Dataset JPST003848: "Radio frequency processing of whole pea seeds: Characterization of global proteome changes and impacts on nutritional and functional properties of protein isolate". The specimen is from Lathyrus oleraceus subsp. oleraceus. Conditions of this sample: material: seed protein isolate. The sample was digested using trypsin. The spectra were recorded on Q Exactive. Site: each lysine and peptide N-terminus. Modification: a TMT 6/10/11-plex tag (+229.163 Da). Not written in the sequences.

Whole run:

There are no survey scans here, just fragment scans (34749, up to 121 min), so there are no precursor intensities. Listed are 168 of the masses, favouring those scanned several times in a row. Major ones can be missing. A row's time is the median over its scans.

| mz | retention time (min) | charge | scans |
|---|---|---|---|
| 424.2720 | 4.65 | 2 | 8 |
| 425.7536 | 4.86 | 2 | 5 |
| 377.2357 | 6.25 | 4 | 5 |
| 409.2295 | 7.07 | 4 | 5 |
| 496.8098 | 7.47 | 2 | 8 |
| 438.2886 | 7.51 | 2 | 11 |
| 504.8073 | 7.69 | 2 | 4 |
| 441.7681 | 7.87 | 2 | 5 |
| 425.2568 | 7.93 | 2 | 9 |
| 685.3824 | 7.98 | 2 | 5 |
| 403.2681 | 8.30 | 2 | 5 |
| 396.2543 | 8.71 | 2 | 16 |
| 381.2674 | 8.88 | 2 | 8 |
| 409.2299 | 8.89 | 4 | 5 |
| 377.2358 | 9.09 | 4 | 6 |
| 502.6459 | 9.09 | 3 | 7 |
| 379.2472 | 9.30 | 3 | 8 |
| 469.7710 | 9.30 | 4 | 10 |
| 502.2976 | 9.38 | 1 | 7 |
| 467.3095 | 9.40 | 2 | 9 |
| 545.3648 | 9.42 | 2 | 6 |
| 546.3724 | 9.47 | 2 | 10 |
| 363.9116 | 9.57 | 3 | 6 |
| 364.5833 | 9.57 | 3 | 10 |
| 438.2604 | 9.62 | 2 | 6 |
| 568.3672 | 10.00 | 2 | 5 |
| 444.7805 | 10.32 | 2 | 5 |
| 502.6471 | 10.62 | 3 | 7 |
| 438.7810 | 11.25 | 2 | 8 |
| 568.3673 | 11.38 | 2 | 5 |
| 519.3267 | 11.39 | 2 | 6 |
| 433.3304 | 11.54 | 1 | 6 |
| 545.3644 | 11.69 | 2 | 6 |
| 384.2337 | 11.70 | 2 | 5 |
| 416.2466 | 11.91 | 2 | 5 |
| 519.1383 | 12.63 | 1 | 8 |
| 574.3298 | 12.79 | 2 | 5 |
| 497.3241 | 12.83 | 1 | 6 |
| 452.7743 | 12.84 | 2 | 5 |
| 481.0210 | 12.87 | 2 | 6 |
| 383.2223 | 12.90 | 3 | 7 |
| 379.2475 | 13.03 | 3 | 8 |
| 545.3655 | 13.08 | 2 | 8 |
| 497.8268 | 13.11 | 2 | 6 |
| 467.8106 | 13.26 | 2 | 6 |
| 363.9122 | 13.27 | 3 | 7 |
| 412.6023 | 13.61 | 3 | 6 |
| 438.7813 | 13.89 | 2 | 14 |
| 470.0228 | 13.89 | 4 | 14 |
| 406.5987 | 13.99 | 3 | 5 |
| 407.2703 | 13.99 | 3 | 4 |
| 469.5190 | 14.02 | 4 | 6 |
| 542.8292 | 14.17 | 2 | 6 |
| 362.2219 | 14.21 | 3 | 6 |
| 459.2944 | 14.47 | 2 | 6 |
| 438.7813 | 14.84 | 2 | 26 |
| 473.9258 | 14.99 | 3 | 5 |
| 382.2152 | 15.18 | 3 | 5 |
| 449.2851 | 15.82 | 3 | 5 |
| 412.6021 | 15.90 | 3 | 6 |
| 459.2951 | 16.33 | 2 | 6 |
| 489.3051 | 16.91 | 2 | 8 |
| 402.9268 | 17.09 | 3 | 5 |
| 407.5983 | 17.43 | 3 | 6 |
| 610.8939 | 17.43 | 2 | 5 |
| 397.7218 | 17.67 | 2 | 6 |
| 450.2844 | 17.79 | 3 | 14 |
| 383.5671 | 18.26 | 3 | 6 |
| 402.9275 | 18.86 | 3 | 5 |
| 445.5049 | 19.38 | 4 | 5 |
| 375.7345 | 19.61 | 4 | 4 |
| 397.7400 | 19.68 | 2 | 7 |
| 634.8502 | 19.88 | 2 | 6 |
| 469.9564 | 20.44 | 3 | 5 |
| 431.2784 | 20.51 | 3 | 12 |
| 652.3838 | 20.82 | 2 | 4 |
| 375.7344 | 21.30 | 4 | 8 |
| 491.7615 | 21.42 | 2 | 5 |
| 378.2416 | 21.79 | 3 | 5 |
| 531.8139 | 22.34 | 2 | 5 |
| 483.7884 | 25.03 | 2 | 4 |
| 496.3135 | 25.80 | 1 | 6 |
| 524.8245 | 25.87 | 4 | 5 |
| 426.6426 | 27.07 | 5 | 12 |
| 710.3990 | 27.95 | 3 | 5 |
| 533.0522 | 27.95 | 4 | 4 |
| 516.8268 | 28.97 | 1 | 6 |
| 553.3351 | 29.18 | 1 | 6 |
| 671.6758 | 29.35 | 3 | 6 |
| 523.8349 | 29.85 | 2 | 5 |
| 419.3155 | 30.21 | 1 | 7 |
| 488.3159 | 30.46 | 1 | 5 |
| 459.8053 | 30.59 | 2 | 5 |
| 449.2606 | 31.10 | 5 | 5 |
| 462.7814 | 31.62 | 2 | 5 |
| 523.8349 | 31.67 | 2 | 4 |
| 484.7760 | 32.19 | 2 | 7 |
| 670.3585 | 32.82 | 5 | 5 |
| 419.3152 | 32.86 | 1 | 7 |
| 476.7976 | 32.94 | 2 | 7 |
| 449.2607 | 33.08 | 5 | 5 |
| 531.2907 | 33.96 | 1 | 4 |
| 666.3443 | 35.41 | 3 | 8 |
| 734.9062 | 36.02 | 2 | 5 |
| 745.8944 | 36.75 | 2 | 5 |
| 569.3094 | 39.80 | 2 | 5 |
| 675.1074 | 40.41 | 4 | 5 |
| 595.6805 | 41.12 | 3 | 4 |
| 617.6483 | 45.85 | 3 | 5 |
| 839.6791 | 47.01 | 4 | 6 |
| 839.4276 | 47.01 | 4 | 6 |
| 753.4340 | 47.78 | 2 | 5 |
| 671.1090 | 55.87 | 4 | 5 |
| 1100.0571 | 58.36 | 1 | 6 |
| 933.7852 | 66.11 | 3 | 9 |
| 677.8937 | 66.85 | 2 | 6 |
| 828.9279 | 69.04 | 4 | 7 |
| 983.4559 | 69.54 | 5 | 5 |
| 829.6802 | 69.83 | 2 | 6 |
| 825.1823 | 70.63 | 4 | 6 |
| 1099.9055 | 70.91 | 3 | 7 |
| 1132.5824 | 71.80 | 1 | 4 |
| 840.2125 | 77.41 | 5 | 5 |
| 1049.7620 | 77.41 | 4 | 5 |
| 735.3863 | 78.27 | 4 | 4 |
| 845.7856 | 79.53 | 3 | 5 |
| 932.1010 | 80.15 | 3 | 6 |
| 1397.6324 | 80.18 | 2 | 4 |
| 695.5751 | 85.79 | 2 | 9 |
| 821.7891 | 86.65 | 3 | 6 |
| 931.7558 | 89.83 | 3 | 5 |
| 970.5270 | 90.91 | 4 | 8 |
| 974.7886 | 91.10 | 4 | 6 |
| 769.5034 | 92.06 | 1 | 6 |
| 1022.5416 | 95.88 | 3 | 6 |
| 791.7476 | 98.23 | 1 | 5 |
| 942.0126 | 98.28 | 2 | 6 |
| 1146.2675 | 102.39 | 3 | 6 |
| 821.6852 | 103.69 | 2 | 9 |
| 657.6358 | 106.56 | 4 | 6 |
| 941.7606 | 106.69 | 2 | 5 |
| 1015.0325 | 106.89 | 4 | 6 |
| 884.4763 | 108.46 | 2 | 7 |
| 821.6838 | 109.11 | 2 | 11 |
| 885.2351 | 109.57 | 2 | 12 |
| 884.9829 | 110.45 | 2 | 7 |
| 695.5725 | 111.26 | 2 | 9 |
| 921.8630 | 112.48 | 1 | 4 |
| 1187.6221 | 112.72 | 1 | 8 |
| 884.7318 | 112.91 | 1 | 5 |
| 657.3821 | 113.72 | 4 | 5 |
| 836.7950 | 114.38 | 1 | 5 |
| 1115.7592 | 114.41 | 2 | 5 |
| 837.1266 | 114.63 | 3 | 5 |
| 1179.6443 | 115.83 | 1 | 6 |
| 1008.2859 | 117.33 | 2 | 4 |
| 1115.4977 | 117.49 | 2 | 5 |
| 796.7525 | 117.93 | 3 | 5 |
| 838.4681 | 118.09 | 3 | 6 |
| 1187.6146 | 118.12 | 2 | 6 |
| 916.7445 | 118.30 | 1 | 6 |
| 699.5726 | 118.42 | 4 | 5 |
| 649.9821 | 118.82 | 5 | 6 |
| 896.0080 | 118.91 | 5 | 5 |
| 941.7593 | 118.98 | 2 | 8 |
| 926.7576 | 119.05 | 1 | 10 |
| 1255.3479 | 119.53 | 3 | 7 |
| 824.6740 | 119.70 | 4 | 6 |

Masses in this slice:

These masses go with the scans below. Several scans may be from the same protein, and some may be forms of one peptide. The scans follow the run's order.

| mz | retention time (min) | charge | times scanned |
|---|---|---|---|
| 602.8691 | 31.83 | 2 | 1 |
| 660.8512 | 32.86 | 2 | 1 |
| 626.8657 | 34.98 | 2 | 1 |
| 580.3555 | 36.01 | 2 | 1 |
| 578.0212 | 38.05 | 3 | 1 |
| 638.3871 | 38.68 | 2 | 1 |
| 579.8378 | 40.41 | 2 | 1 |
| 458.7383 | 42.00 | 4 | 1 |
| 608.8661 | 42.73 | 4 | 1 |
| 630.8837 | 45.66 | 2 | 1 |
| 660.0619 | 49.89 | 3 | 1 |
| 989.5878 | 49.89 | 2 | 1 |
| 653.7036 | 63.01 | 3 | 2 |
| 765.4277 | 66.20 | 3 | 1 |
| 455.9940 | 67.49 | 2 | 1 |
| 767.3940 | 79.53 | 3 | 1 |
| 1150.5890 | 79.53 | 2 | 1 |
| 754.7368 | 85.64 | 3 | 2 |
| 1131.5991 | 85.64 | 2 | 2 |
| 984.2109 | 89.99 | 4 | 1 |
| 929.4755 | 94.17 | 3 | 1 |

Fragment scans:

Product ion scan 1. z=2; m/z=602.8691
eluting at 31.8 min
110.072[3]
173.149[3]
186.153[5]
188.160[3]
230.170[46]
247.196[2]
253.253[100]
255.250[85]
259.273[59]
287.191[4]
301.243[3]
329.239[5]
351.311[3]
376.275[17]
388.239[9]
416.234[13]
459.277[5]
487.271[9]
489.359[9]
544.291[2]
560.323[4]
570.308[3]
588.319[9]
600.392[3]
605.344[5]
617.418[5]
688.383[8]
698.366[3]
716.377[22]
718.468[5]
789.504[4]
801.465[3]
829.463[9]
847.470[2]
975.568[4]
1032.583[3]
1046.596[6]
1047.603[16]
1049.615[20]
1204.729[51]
Assignments: [(376.275, "y1 +K"), (489.359, "y2 +L"), (617.418, "y3 +Q"), (718.468, "y4 +T"), (789.504, "y5 +A"), (287.191, "b1 +G"), (416.234, "b2 +E"), (487.271, "b3 +A"), (588.319, "b4 +T"), (716.377, "b5 +Q"), (829.463, "b6 +L"), (600.392, "y3-NH3"), (570.308, "b4-H2O"), (698.366, "b5-H2O"), (388.239, "a2"), (459.277, "a3"), (560.323, "a4"), (688.383, "a5"), (801.465, "a6"), (1204.729, "precursor"), (230.170, "whole tag")]
Plausible peptides: {"GEATQLK": "high, 99%"}

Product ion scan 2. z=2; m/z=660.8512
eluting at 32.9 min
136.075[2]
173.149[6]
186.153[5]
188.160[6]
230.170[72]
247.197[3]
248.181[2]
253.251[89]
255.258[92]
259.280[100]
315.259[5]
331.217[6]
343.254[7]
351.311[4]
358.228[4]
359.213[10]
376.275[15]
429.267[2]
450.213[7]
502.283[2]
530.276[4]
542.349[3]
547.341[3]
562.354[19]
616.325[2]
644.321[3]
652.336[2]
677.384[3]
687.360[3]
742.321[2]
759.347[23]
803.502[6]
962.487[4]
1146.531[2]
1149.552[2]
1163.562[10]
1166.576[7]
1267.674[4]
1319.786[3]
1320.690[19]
Assignments: [(376.275, "y1 +K"), (562.354, "y2 +W"), (677.384, "y3 +D"), (962.487, "y6 +GNN"), (359.213, "b1 +E"), (530.276, "b3 +GN"), (644.321, "b4 +N"), (759.347, "b5 +D"), (742.321, "b5-NH3"), (331.217, "a1"), (502.283, "a3"), (616.325, "a4"), (652.336, "precursor-NH3++"), (1320.690, "precursor"), (230.170, "whole tag")]
Plausible peptides: {"EGNNDWK": "high, 99%"}

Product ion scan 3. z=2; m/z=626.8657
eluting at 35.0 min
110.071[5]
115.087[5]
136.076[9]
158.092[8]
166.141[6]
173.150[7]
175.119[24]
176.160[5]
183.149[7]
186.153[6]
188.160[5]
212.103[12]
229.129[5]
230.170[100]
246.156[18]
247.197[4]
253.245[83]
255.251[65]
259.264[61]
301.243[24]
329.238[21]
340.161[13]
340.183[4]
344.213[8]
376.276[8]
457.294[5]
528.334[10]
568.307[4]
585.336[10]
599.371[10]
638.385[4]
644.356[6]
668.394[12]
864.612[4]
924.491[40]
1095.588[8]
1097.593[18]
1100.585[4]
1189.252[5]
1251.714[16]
Assignments: [(175.119, "y1 +R"), (246.156, "y2 +A"), (585.336, "y5 +PIE"), (924.491, "y8 +PNQ"), (329.238, "b1 +V"), (668.394, "b4 +PNQ"), (158.092, "y1-NH3"), (229.129, "y2-NH3"), (568.307, "y5-NH3"), (301.243, "a1"), (340.161, "int(PNQ)"), (230.170, "whole tag")]
Plausible peptides: {"VPNQPIEAR": "medium, 75%"}

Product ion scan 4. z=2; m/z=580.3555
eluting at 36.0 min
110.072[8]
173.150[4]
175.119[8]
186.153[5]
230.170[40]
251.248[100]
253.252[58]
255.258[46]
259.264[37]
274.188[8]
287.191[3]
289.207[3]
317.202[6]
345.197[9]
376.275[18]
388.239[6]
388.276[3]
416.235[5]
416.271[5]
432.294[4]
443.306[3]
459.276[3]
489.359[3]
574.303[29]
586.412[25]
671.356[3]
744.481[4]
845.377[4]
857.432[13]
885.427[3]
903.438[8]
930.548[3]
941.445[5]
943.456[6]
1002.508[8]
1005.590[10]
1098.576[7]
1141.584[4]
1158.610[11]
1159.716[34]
Assignments: [(376.275, "y1 +K"), (489.359, "y2 +L"), (744.481, "y5 +PAS"), (345.197, "b1 +D"), (416.235, "b2 +A"), (671.356, "b5 +PAS"), (317.202, "a1"), (388.239, "a2"), (230.170, "whole tag")]
Plausible peptides: {"DAPASLK": "fairly high, 90%"}

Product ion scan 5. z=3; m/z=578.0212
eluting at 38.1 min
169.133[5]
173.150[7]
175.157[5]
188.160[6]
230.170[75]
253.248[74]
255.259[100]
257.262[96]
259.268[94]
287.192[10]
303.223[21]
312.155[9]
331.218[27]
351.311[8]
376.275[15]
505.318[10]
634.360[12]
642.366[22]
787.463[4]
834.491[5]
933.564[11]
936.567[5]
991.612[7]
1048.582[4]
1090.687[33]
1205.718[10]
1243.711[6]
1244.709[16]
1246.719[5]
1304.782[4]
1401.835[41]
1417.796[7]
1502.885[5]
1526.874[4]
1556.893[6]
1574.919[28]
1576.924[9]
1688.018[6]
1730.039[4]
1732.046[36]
Assignments: [(376.275, "y1 +K"), (505.318, "y2 +E"), (634.360, "y3 +E"), (991.612, "y4 +K"), (1090.687, "y5 +V"), (1205.718, "y6 +D"), (1304.782, "y7 +V"), (1401.835, "y8 +P"), (331.218, "b1 +T"), (642.366, "b4 +PVD"), (303.223, "a1"), (1732.046, "precursor"), (312.155, "int(PVD)"), (230.170, "whole tag")]
Plausible peptides: {"TPVDVKEEK": "high, 99%"}

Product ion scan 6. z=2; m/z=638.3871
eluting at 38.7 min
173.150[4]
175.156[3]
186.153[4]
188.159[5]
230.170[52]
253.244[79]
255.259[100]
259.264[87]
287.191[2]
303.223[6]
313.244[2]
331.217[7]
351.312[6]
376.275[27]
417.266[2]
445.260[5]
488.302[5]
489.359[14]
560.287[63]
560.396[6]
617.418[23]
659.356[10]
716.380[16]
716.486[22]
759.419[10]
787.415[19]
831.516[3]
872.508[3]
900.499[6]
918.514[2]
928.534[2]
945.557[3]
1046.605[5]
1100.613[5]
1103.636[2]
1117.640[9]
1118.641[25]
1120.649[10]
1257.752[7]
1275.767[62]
Assignments: [(376.275, "y1 +K"), (489.359, "y2 +L"), (560.396, "y3 +A"), (617.418, "y4 +G"), (716.486, "y5 +V"), (831.516, "y6 +D"), (945.557, "y7 +N"), (331.217, "b1 +T"), (445.260, "b2 +N"), (560.287, "b3 +D"), (659.356, "b4 +V"), (716.380, "b5 +G"), (787.415, "b6 +A"), (900.499, "b7 +L"), (928.534, "y7-NH3"), (303.223, "a1"), (417.266, "a2"), (759.419, "a6"), (872.508, "a7"), (1275.767, "precursor"), (230.170, "whole tag")]
Plausible peptides: {"TNDVGALK": "high, 99%"}

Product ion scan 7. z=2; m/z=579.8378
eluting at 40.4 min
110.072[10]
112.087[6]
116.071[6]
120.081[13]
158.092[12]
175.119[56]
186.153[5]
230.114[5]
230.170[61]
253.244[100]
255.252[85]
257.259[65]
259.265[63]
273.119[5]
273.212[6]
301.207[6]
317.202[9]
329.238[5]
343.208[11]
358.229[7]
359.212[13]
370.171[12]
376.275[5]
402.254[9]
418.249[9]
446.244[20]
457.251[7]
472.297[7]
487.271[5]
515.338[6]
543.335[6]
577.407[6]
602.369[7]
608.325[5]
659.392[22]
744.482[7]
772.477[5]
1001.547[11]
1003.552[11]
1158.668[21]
Assignments: [(175.119, "y1 +R"), (301.207, "b1 +A"), (402.254, "b2 +T"), (515.338, "b3 +L"), (602.369, "b4 +S"), (659.392, "b5 +G"), (772.477, "b6 +L"), (158.092, "y1-NH3"), (273.119, "y2-NH3"), (370.171, "y3-NH3"), (273.212, "a1"), (744.482, "a6"), (1158.668, "precursor"), (112.087, "immonium R-NH3"), (230.170, "whole tag")]
Plausible peptides: {"ATLSGLPDR": "high, 99%"}

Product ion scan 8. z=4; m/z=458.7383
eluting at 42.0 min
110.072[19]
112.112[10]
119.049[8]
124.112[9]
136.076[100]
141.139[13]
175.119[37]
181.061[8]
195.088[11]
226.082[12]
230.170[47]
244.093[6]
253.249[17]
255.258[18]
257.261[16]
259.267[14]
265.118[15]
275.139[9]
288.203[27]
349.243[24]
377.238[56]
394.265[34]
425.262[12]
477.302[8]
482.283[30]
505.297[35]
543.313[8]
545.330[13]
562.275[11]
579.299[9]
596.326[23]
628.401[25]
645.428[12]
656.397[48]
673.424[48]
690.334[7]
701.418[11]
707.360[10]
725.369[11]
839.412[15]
Assignments: -
Plausible peptides: no peptide assigned

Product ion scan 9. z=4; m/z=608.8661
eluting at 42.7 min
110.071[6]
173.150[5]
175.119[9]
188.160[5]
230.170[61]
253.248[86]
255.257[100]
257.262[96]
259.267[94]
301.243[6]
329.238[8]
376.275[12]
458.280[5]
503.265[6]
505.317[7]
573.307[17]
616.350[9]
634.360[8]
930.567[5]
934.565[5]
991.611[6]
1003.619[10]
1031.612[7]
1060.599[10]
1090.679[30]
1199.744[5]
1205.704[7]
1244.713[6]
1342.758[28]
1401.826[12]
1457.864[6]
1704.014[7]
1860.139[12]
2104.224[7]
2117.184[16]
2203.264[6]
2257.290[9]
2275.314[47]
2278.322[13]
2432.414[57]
Relative to scan 5, this peptide measures about 700.39 Da heavier. Shared peaks include that scan's y1, y2, y3, y4, y5, y6 and y8. Moved by the same mass: that scan's b1 to 1031.612 (b5 here), b4 to 1342.758 (b8 here).
Assignments: [(376.275, "y1 +K"), (505.317, "y2 +E"), (634.360, "y3 +E"), (991.611, "y4 +K"), (1090.679, "y5 +V"), (1205.704, "y6 +D"), (1401.826, "y8 +PV"), (1860.139, "y10 +KT"), (2104.224, "y12 +ED"), (329.238, "b1 +V"), (458.280, "b2 +E"), (573.307, "b3 +D"), (930.567, "b4 +K"), (1031.612, "b5 +T"), (1342.758, "b8 +PVD"), (616.350, "y3-H2O"), (301.243, "a1"), (1003.619, "a5"), (230.170, "whole tag")]
Plausible peptides: {"VEDKTPVDVKEEK": "high, 99%"}

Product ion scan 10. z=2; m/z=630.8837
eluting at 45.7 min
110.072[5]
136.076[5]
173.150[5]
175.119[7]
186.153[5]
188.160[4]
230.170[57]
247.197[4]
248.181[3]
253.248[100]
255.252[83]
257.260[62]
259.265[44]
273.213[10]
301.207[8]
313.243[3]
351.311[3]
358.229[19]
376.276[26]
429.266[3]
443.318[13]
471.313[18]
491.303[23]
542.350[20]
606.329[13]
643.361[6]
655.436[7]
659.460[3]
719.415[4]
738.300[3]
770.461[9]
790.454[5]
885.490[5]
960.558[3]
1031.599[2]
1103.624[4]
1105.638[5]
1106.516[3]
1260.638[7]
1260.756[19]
Assignments: [(376.276, "y1 +K"), (491.303, "y2 +D"), (606.329, "y3 +D"), (719.415, "y4 +L"), (790.454, "y5 +A"), (471.313, "b2 +LQ"), (542.350, "b3 +A"), (655.436, "b4 +L"), (770.461, "b5 +D"), (885.490, "b6 +D"), (443.318, "a2"), (1260.756, "precursor"), (230.170, "whole tag")]
Plausible peptides: {"LQALDDK": "fairly high, 95%"}

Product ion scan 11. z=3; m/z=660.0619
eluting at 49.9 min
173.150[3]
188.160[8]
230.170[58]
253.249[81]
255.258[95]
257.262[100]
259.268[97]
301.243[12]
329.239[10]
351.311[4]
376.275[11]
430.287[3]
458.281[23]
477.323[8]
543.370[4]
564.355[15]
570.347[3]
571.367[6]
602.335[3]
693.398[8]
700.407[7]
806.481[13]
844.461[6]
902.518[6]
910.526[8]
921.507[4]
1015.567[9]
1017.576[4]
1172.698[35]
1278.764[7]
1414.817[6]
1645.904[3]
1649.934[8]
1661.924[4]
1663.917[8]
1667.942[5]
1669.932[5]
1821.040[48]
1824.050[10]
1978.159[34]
Assignments: [(376.275, "y1 +K"), (477.323, "y2 +T"), (564.355, "y3 +S"), (693.398, "y4 +E"), (806.481, "y5 +L"), (921.507, "y6 +D"), (1278.764, "y7 +K"), (1649.934, "y10 +EIE"), (329.239, "b1 +V"), (458.281, "b2 +E"), (571.367, "b3 +I"), (700.407, "b4 +E"), (1172.698, "b6 +KD"), (1414.817, "b8 +LE"), (301.243, "a1"), (430.287, "a2"), (543.370, "a3"), (1978.159, "precursor"), (602.335, "int(EKD)"), (230.170, "whole tag")]
Plausible peptides: {"VEIEKDLESTK": "high, 99%"}

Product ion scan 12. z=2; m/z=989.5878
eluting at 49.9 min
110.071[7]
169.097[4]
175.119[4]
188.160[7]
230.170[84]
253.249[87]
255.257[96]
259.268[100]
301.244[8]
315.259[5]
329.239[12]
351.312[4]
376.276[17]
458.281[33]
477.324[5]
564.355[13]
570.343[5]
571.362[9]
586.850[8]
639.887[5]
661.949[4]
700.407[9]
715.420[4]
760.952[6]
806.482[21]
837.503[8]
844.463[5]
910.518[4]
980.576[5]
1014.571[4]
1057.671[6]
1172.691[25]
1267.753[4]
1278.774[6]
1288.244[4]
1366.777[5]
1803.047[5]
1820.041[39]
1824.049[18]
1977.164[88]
The same neutral mass as scan 11, in a different charge state and at about the same time. The peaks in common include scan 11's b3, b4, b6, y1, y2, y3, y5 and y7.
Assignments: [(376.276, "y1 +K"), (477.324, "y2 +T"), (564.355, "y3 +S"), (806.482, "y5 +LE"), (1278.774, "y7 +KD"), (639.887, "y7++"), (760.952, "y9++ +IE"), (329.239, "b1 +V"), (458.281, "b2 +E"), (571.362, "b3 +I"), (700.407, "b4 +E"), (1057.671, "b5 +K"), (1172.691, "b6 +D"), (586.850, "b6++"), (301.244, "a1"), (980.576, "precursor-H2O++"), (715.420, "int(IEKD)"), (230.170, "whole tag")]
Plausible peptides: {"VEIEKDLESTK": "high, 99%"}

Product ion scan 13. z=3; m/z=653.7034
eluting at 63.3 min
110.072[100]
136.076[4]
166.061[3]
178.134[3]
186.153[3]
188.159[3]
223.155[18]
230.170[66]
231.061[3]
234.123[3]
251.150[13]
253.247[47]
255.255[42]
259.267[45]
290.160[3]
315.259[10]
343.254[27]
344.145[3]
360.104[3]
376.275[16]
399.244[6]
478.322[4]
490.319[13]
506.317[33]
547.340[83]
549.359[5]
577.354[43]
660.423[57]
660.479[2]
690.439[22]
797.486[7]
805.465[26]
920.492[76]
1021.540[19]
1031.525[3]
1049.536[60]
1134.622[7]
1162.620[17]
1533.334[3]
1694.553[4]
Assignments: [(376.275, "y1 +K"), (490.319, "y2 +N"), (547.340, "y3 +G"), (660.423, "y4 +L"), (797.486, "y5 +H"), (399.244, "y5++"), (343.254, "b1 +L"), (506.317, "b2 +Y"), (577.354, "b3 +A"), (690.439, "b4 +L"), (805.465, "b5 +D"), (920.492, "b6 +D"), (1049.536, "b7 +E"), (1162.620, "b8 +L"), (1031.525, "b7-H2O"), (315.259, "a1"), (478.322, "a2"), (549.359, "a3"), (1021.540, "a7"), (1134.622, "a8"), (223.155, "int(LH-CO)"), (231.061, "int(DD)"), (251.150, "int(LH)"), (344.145, "int(LDD)"), (360.104, "int(DDE)"), (110.072, "immonium H"), (136.076, "immonium Y"), (230.170, "whole tag")]
Plausible peptides: {"LYALDDELHLGNK": "high, 99%"}

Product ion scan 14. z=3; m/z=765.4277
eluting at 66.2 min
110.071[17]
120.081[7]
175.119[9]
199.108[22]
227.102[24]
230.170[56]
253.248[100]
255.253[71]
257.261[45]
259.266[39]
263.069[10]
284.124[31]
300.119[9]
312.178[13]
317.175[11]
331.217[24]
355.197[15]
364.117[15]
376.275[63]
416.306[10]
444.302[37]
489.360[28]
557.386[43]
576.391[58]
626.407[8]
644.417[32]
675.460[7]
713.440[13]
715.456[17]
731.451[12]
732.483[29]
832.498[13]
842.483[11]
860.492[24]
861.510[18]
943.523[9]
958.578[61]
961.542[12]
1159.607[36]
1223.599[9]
Assignments: [(376.275, "y1 +K"), (489.360, "y2 +I"), (576.391, "y3 +S"), (675.460, "y4 +V"), (732.483, "y5 +G"), (958.578, "y7 +PE"), (331.217, "b1 +T"), (444.302, "b2 +I"), (557.386, "b3 +L"), (644.417, "b4 +S"), (731.451, "b5 +S"), (860.492, "b6 +E"), (961.542, "b7 +T"), (1223.599, "b9 +M[Oxidation]D"), (715.456, "y5-NH3"), (626.407, "b4-H2O"), (713.440, "b5-H2O"), (842.483, "b6-H2O"), (943.523, "b7-H2O"), (1159.607, "b9-CH4SO"), (416.306, "a2"), (832.498, "a6"), (199.108, "int(PE-CO)"), (227.102, "int(PE)"), (263.069, "int(M[Oxidation]D)"), (284.124, "int(PEG)"), (364.117, "int(TM[Oxidation]D)"), (230.170, "whole tag")]
Plausible peptides: {"TILSSETM[Oxidation]DIPEGVSIK": "high, 99%"}

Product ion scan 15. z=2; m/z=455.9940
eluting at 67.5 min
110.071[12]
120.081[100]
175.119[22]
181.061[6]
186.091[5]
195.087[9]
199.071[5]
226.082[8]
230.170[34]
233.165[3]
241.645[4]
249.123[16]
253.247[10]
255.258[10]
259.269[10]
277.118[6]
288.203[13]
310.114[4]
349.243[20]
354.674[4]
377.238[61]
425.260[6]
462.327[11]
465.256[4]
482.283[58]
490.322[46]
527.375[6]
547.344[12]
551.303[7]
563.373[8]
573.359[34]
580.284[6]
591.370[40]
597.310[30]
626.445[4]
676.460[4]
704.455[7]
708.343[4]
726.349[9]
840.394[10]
Assignments: -
Plausible peptides: unknown

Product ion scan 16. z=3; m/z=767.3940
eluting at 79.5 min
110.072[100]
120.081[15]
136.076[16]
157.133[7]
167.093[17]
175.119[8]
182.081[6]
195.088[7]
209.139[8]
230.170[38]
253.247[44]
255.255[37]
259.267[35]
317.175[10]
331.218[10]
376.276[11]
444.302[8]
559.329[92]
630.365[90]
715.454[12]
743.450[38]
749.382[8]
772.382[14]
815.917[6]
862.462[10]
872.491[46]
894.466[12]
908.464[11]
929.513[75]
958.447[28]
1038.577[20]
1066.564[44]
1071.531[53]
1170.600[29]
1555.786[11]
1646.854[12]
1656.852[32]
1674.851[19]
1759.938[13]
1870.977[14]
Assignments: [(182.081, "y1 +Y"), (331.218, "b1 +T"), (444.302, "b2 +L"), (559.329, "b3 +D"), (630.365, "b4 +A"), (743.450, "b5 +I"), (872.491, "b6 +E"), (929.513, "b7 +G"), (1066.564, "b8 +H"), (1674.851, "b14"), (894.466, "b15++ +L"), (958.447, "y9-CH4SO"), (1071.531, "y10-CH4SO"), (1170.600, "y11-CH4SO"), (1555.786, "b13-H2O"), (1656.852, "b14-H2O"), (1870.977, "b16-CH4SO"), (715.454, "a5"), (1038.577, "a8"), (1646.854, "a14"), (167.093, "int(GH-CO)"), (195.088, "int(GH)"), (110.072, "immonium H"), (136.076, "immonium Y"), (230.170, "whole tag")]
Plausible peptides: {"TLDAIEGHVLGESTLM[Oxidation]AIY + a sodium ion in place of a proton (+21.982 Da) (site open)": "fairly high, 90%"}

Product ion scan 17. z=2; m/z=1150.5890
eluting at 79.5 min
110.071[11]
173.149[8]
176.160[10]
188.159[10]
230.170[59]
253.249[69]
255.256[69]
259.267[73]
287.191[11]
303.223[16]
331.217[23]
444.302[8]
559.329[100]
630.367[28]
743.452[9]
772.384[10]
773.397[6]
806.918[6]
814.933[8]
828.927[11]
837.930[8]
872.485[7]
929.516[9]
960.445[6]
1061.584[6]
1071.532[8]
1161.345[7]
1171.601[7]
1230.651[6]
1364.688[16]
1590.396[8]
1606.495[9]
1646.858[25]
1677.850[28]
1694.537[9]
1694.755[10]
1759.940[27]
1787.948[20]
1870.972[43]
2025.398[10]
Same neutral mass as scan 16, at another charge and at about the same time. The peaks in common include that scan's b1, b2, b3, b4, b5 and b7.
Assignments: [(331.217, "b1 +T"), (444.302, "b2 +L"), (559.329, "b3 +D"), (630.367, "b4 +A"), (743.452, "b5 +I"), (929.516, "b7 +EG"), (837.930, "b14++"), (1787.948, "b15 +L"), (1071.532, "y10-CH4SO"), (1364.688, "y13-CH4SO"), (1677.850, "y16-CH4SO"), (828.927, "b14-H2O++"), (1870.972, "b16-CH4SO"), (303.223, "a1"), (1759.940, "a15"), (110.071, "immonium H"), (230.170, "whole tag")]
Plausible peptides: {"TLDAIEGHVLGESTLM[Oxidation]AIY + a sodium ion in place of a proton (+21.982 Da) (site open)": "fairly high, 90%"}

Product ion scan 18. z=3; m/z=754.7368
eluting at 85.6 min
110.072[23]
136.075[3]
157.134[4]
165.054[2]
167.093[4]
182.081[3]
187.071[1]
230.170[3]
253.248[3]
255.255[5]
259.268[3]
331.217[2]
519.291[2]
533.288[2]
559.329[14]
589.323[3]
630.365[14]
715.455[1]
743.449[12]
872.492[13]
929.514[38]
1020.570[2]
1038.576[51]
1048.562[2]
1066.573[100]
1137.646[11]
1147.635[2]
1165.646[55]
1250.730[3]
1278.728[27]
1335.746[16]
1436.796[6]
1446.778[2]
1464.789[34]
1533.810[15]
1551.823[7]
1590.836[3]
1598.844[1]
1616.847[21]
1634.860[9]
Against scan 16, this peptide measures about 37.97 Da lighter. Recurring here: that scan's b1, b3, b4, b5, b6, b7, b8 and y1.
Assignments: [(182.081, "y1 +Y"), (331.217, "b1 +T"), (559.329, "b3 +LD"), (630.365, "b4 +A"), (743.449, "b5 +I"), (872.492, "b6 +E"), (929.514, "b7 +G"), (1066.573, "b8 +H"), (1165.646, "b9 +V"), (1278.728, "b10 +L"), (1335.746, "b11 +G"), (1464.789, "b12 +E"), (1551.823, "b13 +S"), (1048.562, "b8-H2O"), (1147.635, "b9-H2O"), (1446.778, "b12-H2O"), (1533.810, "b13-H2O"), (1634.860, "b14-H2O"), (715.455, "a5"), (1038.576, "a8"), (1137.646, "a9"), (1250.730, "a10"), (1436.796, "a12"), (187.071, "int(DA)"), (110.072, "immonium H"), (136.075, "immonium Y"), (230.170, "whole tag")]
Plausible peptides: {"TLDAIEGHVLGESTLMAIY": "high, 99%"}

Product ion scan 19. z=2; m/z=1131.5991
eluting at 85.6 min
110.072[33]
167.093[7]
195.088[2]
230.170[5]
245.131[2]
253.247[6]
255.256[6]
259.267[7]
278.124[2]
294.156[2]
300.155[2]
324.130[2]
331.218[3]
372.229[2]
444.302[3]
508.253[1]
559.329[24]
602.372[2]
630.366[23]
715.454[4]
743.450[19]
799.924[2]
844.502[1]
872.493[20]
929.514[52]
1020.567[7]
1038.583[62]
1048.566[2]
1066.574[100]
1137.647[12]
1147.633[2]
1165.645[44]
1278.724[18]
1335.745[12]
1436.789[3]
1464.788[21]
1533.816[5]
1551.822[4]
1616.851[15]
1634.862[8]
Same neutral mass as scan 18, at another charge and at about the same time. The peaks in common include that scan's b6, b7, b8, b9, b10, b11, b12 and b13.
Assignments: [(331.218, "b1 +T"), (444.302, "b2 +L"), (559.329, "b3 +D"), (630.366, "b4 +A"), (743.450, "b5 +I"), (872.493, "b6 +E"), (929.514, "b7 +G"), (1066.574, "b8 +H"), (1165.645, "b9 +V"), (1278.724, "b10 +L"), (1335.745, "b11 +G"), (1464.788, "b12 +E"), (1551.822, "b13 +S"), (1048.566, "b8-H2O"), (1147.633, "b9-H2O"), (1533.816, "b13-H2O"), (1634.862, "b14-H2O"), (602.372, "a4"), (715.454, "a5"), (844.502, "a6"), (1038.583, "a8"), (1137.647, "a9"), (1436.789, "a12"), (167.093, "int(GH-CO)"), (195.088, "int(GH)"), (245.131, "int(LM)"), (294.156, "int(GHV)"), (300.155, "int(LDA)"), (324.130, "int(EGH)"), (110.072, "immonium H"), (230.170, "whole tag")]
Plausible peptides: {"TLDAIEGHVLGESTLMAIY": "high, 99%"}

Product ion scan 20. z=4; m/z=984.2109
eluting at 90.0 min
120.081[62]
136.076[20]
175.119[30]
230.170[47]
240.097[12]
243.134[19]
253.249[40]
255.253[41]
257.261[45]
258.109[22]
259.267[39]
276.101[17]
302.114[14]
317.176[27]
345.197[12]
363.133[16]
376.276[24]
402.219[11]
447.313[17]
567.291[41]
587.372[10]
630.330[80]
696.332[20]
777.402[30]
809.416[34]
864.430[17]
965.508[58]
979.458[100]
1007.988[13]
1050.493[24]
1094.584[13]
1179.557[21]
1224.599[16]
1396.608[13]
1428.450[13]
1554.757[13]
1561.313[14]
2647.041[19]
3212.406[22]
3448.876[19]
Assignments: [(175.119, "y1 +R"), (567.291, "y4 +YQT"), (696.332, "y5 +E"), (809.416, "y6 +L"), (965.508, "y8 +GV"), (1224.599, "y10 +MQ"), (345.197, "b1 +D"), (402.219, "b2 +G"), (630.330, "b4 +ID"), (777.402, "b5 +F"), (864.430, "b6 +S"), (979.458, "b7 +D"), (1050.493, "b8 +A"), (240.097, "int(QE-H2O)"), (243.134, "int(LE)"), (258.109, "int(QE)"), (276.101, "int(M[Oxidation]Q)"), (302.114, "int(WD)"), (363.133, "int(QSM[Oxidation])"), (120.081, "immonium F"), (136.076, "immonium Y"), (230.170, "whole tag")]
Plausible peptides: {"DGIDFSDAQSM[Oxidation]QAIQEWDLAENMQGVLEYQTR": "medium, 70%", "DGIDFSDAQSMQAIQEWDLAENM[Oxidation]QGVLEYQTR": "very low, 20%"}
Too few site-determining ions to place the modification firmly.

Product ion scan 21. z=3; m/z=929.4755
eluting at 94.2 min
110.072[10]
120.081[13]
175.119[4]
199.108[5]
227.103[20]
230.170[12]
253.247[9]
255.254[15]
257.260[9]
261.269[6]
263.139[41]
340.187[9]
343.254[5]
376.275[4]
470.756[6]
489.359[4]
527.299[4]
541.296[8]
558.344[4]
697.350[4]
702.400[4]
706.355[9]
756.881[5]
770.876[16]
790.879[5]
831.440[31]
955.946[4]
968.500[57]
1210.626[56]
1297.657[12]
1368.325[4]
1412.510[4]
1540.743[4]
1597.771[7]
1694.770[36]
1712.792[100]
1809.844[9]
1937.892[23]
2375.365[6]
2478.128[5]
Assignments: [(263.139, "y2 +PF"), (343.254, "b1 +L"), (558.344, "b3 +NT"), (702.400, "b5 +SG"), (831.440, "b6 +E"), (968.500, "b7 +H"), (541.296, "b8++ +L"), (1210.626, "b9 +E"), (1297.657, "b10 +S"), (706.355, "b11++ +N"), (1540.743, "b12 +E"), (770.876, "b12++"), (1597.771, "b13 +G"), (1712.792, "b14 +D"), (1809.844, "b15 +P"), (697.350, "b11-H2O++"), (790.879, "b13-NH3++"), (1694.770, "b14-H2O"), (199.108, "int(PE-CO)"), (227.103, "int(PE)"), (340.187, "int(PEL)"), (110.072, "immonium H"), (120.081, "immonium F"), (230.170, "whole tag")]
Plausible peptides: {"LNTSGEHLESNEGDPELLVFIPF": "high, 99%"}

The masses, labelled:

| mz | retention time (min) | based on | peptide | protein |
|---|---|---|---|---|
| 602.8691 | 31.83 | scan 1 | GEATQLK | PITH domain-containing protein (A0A9D5H072) |
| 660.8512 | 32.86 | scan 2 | EGNNDWK | Uncharacterized protein (A0A9D5A3S9) |
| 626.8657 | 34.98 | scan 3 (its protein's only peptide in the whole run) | VPNQPIEAR (uncertain) | Beta-glucosidase (A0A9D5AIJ7), if the peptide is right (rests on one peptide) |
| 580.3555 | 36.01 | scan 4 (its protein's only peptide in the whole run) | DAPASLK | Dolichyl-diphosphooligosaccharide--protein glycosyltransferase subunit 1 (A0A9D4WIR9) (rests on one peptide) |
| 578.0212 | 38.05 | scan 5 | TPVDVKEEK | Uncharacterized protein (A0A9D4XWD7) |
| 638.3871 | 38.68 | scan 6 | TNDVGALK | Uncharacterized protein (A0A9D4XWD7) |
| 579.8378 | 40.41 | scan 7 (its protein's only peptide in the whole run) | ATLSGLPDR | GR (rests on one peptide) |
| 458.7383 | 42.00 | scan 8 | not assigned | - |
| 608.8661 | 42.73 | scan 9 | VEDKTPVDVKEEK | Uncharacterized protein (A0A9D4XWD7) |
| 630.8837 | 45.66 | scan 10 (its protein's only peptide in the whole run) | LQALDDK | Uncharacterized protein (A0A9D4VS12) (rests on one peptide) |
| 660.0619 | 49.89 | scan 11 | VEIEKDLESTK | Uncharacterized protein (A0A9D4XWD7) |
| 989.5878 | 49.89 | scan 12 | VEIEKDLESTK | Uncharacterized protein (A0A9D4XWD7) |
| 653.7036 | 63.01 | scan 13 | LYALDDELHLGNK | Uncharacterized protein (A0A9D5A3S9) |
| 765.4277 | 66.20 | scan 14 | TILSSETM[Oxidation]DIPEGVSIK | 60S ribosomal protein L9 (A0A9D4Y9Y6) |
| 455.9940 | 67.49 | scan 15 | not assigned | - |
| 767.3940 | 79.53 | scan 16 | TLDAIEGHVLGESTLM[Oxidation]AIY with a sodium ion in place of a proton (+21.982 Da); the site is not settled | Uncharacterized protein (A0A9D5A3S9) |
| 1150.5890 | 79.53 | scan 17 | TLDAIEGHVLGESTLM[Oxidation]AIY + a sodium ion in place of a proton (+21.982 Da) (site open) | Uncharacterized protein (A0A9D5A3S9) |
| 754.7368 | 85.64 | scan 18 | TLDAIEGHVLGESTLMAIY | Uncharacterized protein (A0A9D5A3S9) |
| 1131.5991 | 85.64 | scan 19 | TLDAIEGHVLGESTLMAIY | Uncharacterized protein (A0A9D5A3S9) |
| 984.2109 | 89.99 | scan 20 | DGIDFSDAQSM[Oxidation]QAIQEWDLAENMQGVLEYQTR (site uncertain) | PITH domain-containing protein (A0A9D5H072) |
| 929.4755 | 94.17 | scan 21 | LNTSGEHLESNEGDPELLVFIPF | PITH domain-containing protein (A0A9D5H072) |

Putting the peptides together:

- Scans 1, 20 and 21: 3 peptides of PITH domain-containing protein (KIW84_015153, A0A9D5H072). These scans cover residues 51-73, 103-134 and 166-172 of its 204 residues.
- Scans 2, 13, 16, 17, 18 and 19: 3 peptides of Uncharacterized protein (KIW84_076665, A0A9D5A3S9). These scans cover residues 107-113, 133-145 and 151-169 of its 169 residues.
- Scans 5, 6, 9, 11 and 12: 4 peptides of Uncharacterized protein (KIW84_032973, A0A9D4XWD7). These scans cover residues 9-32 and 183-190 of its 232 residues.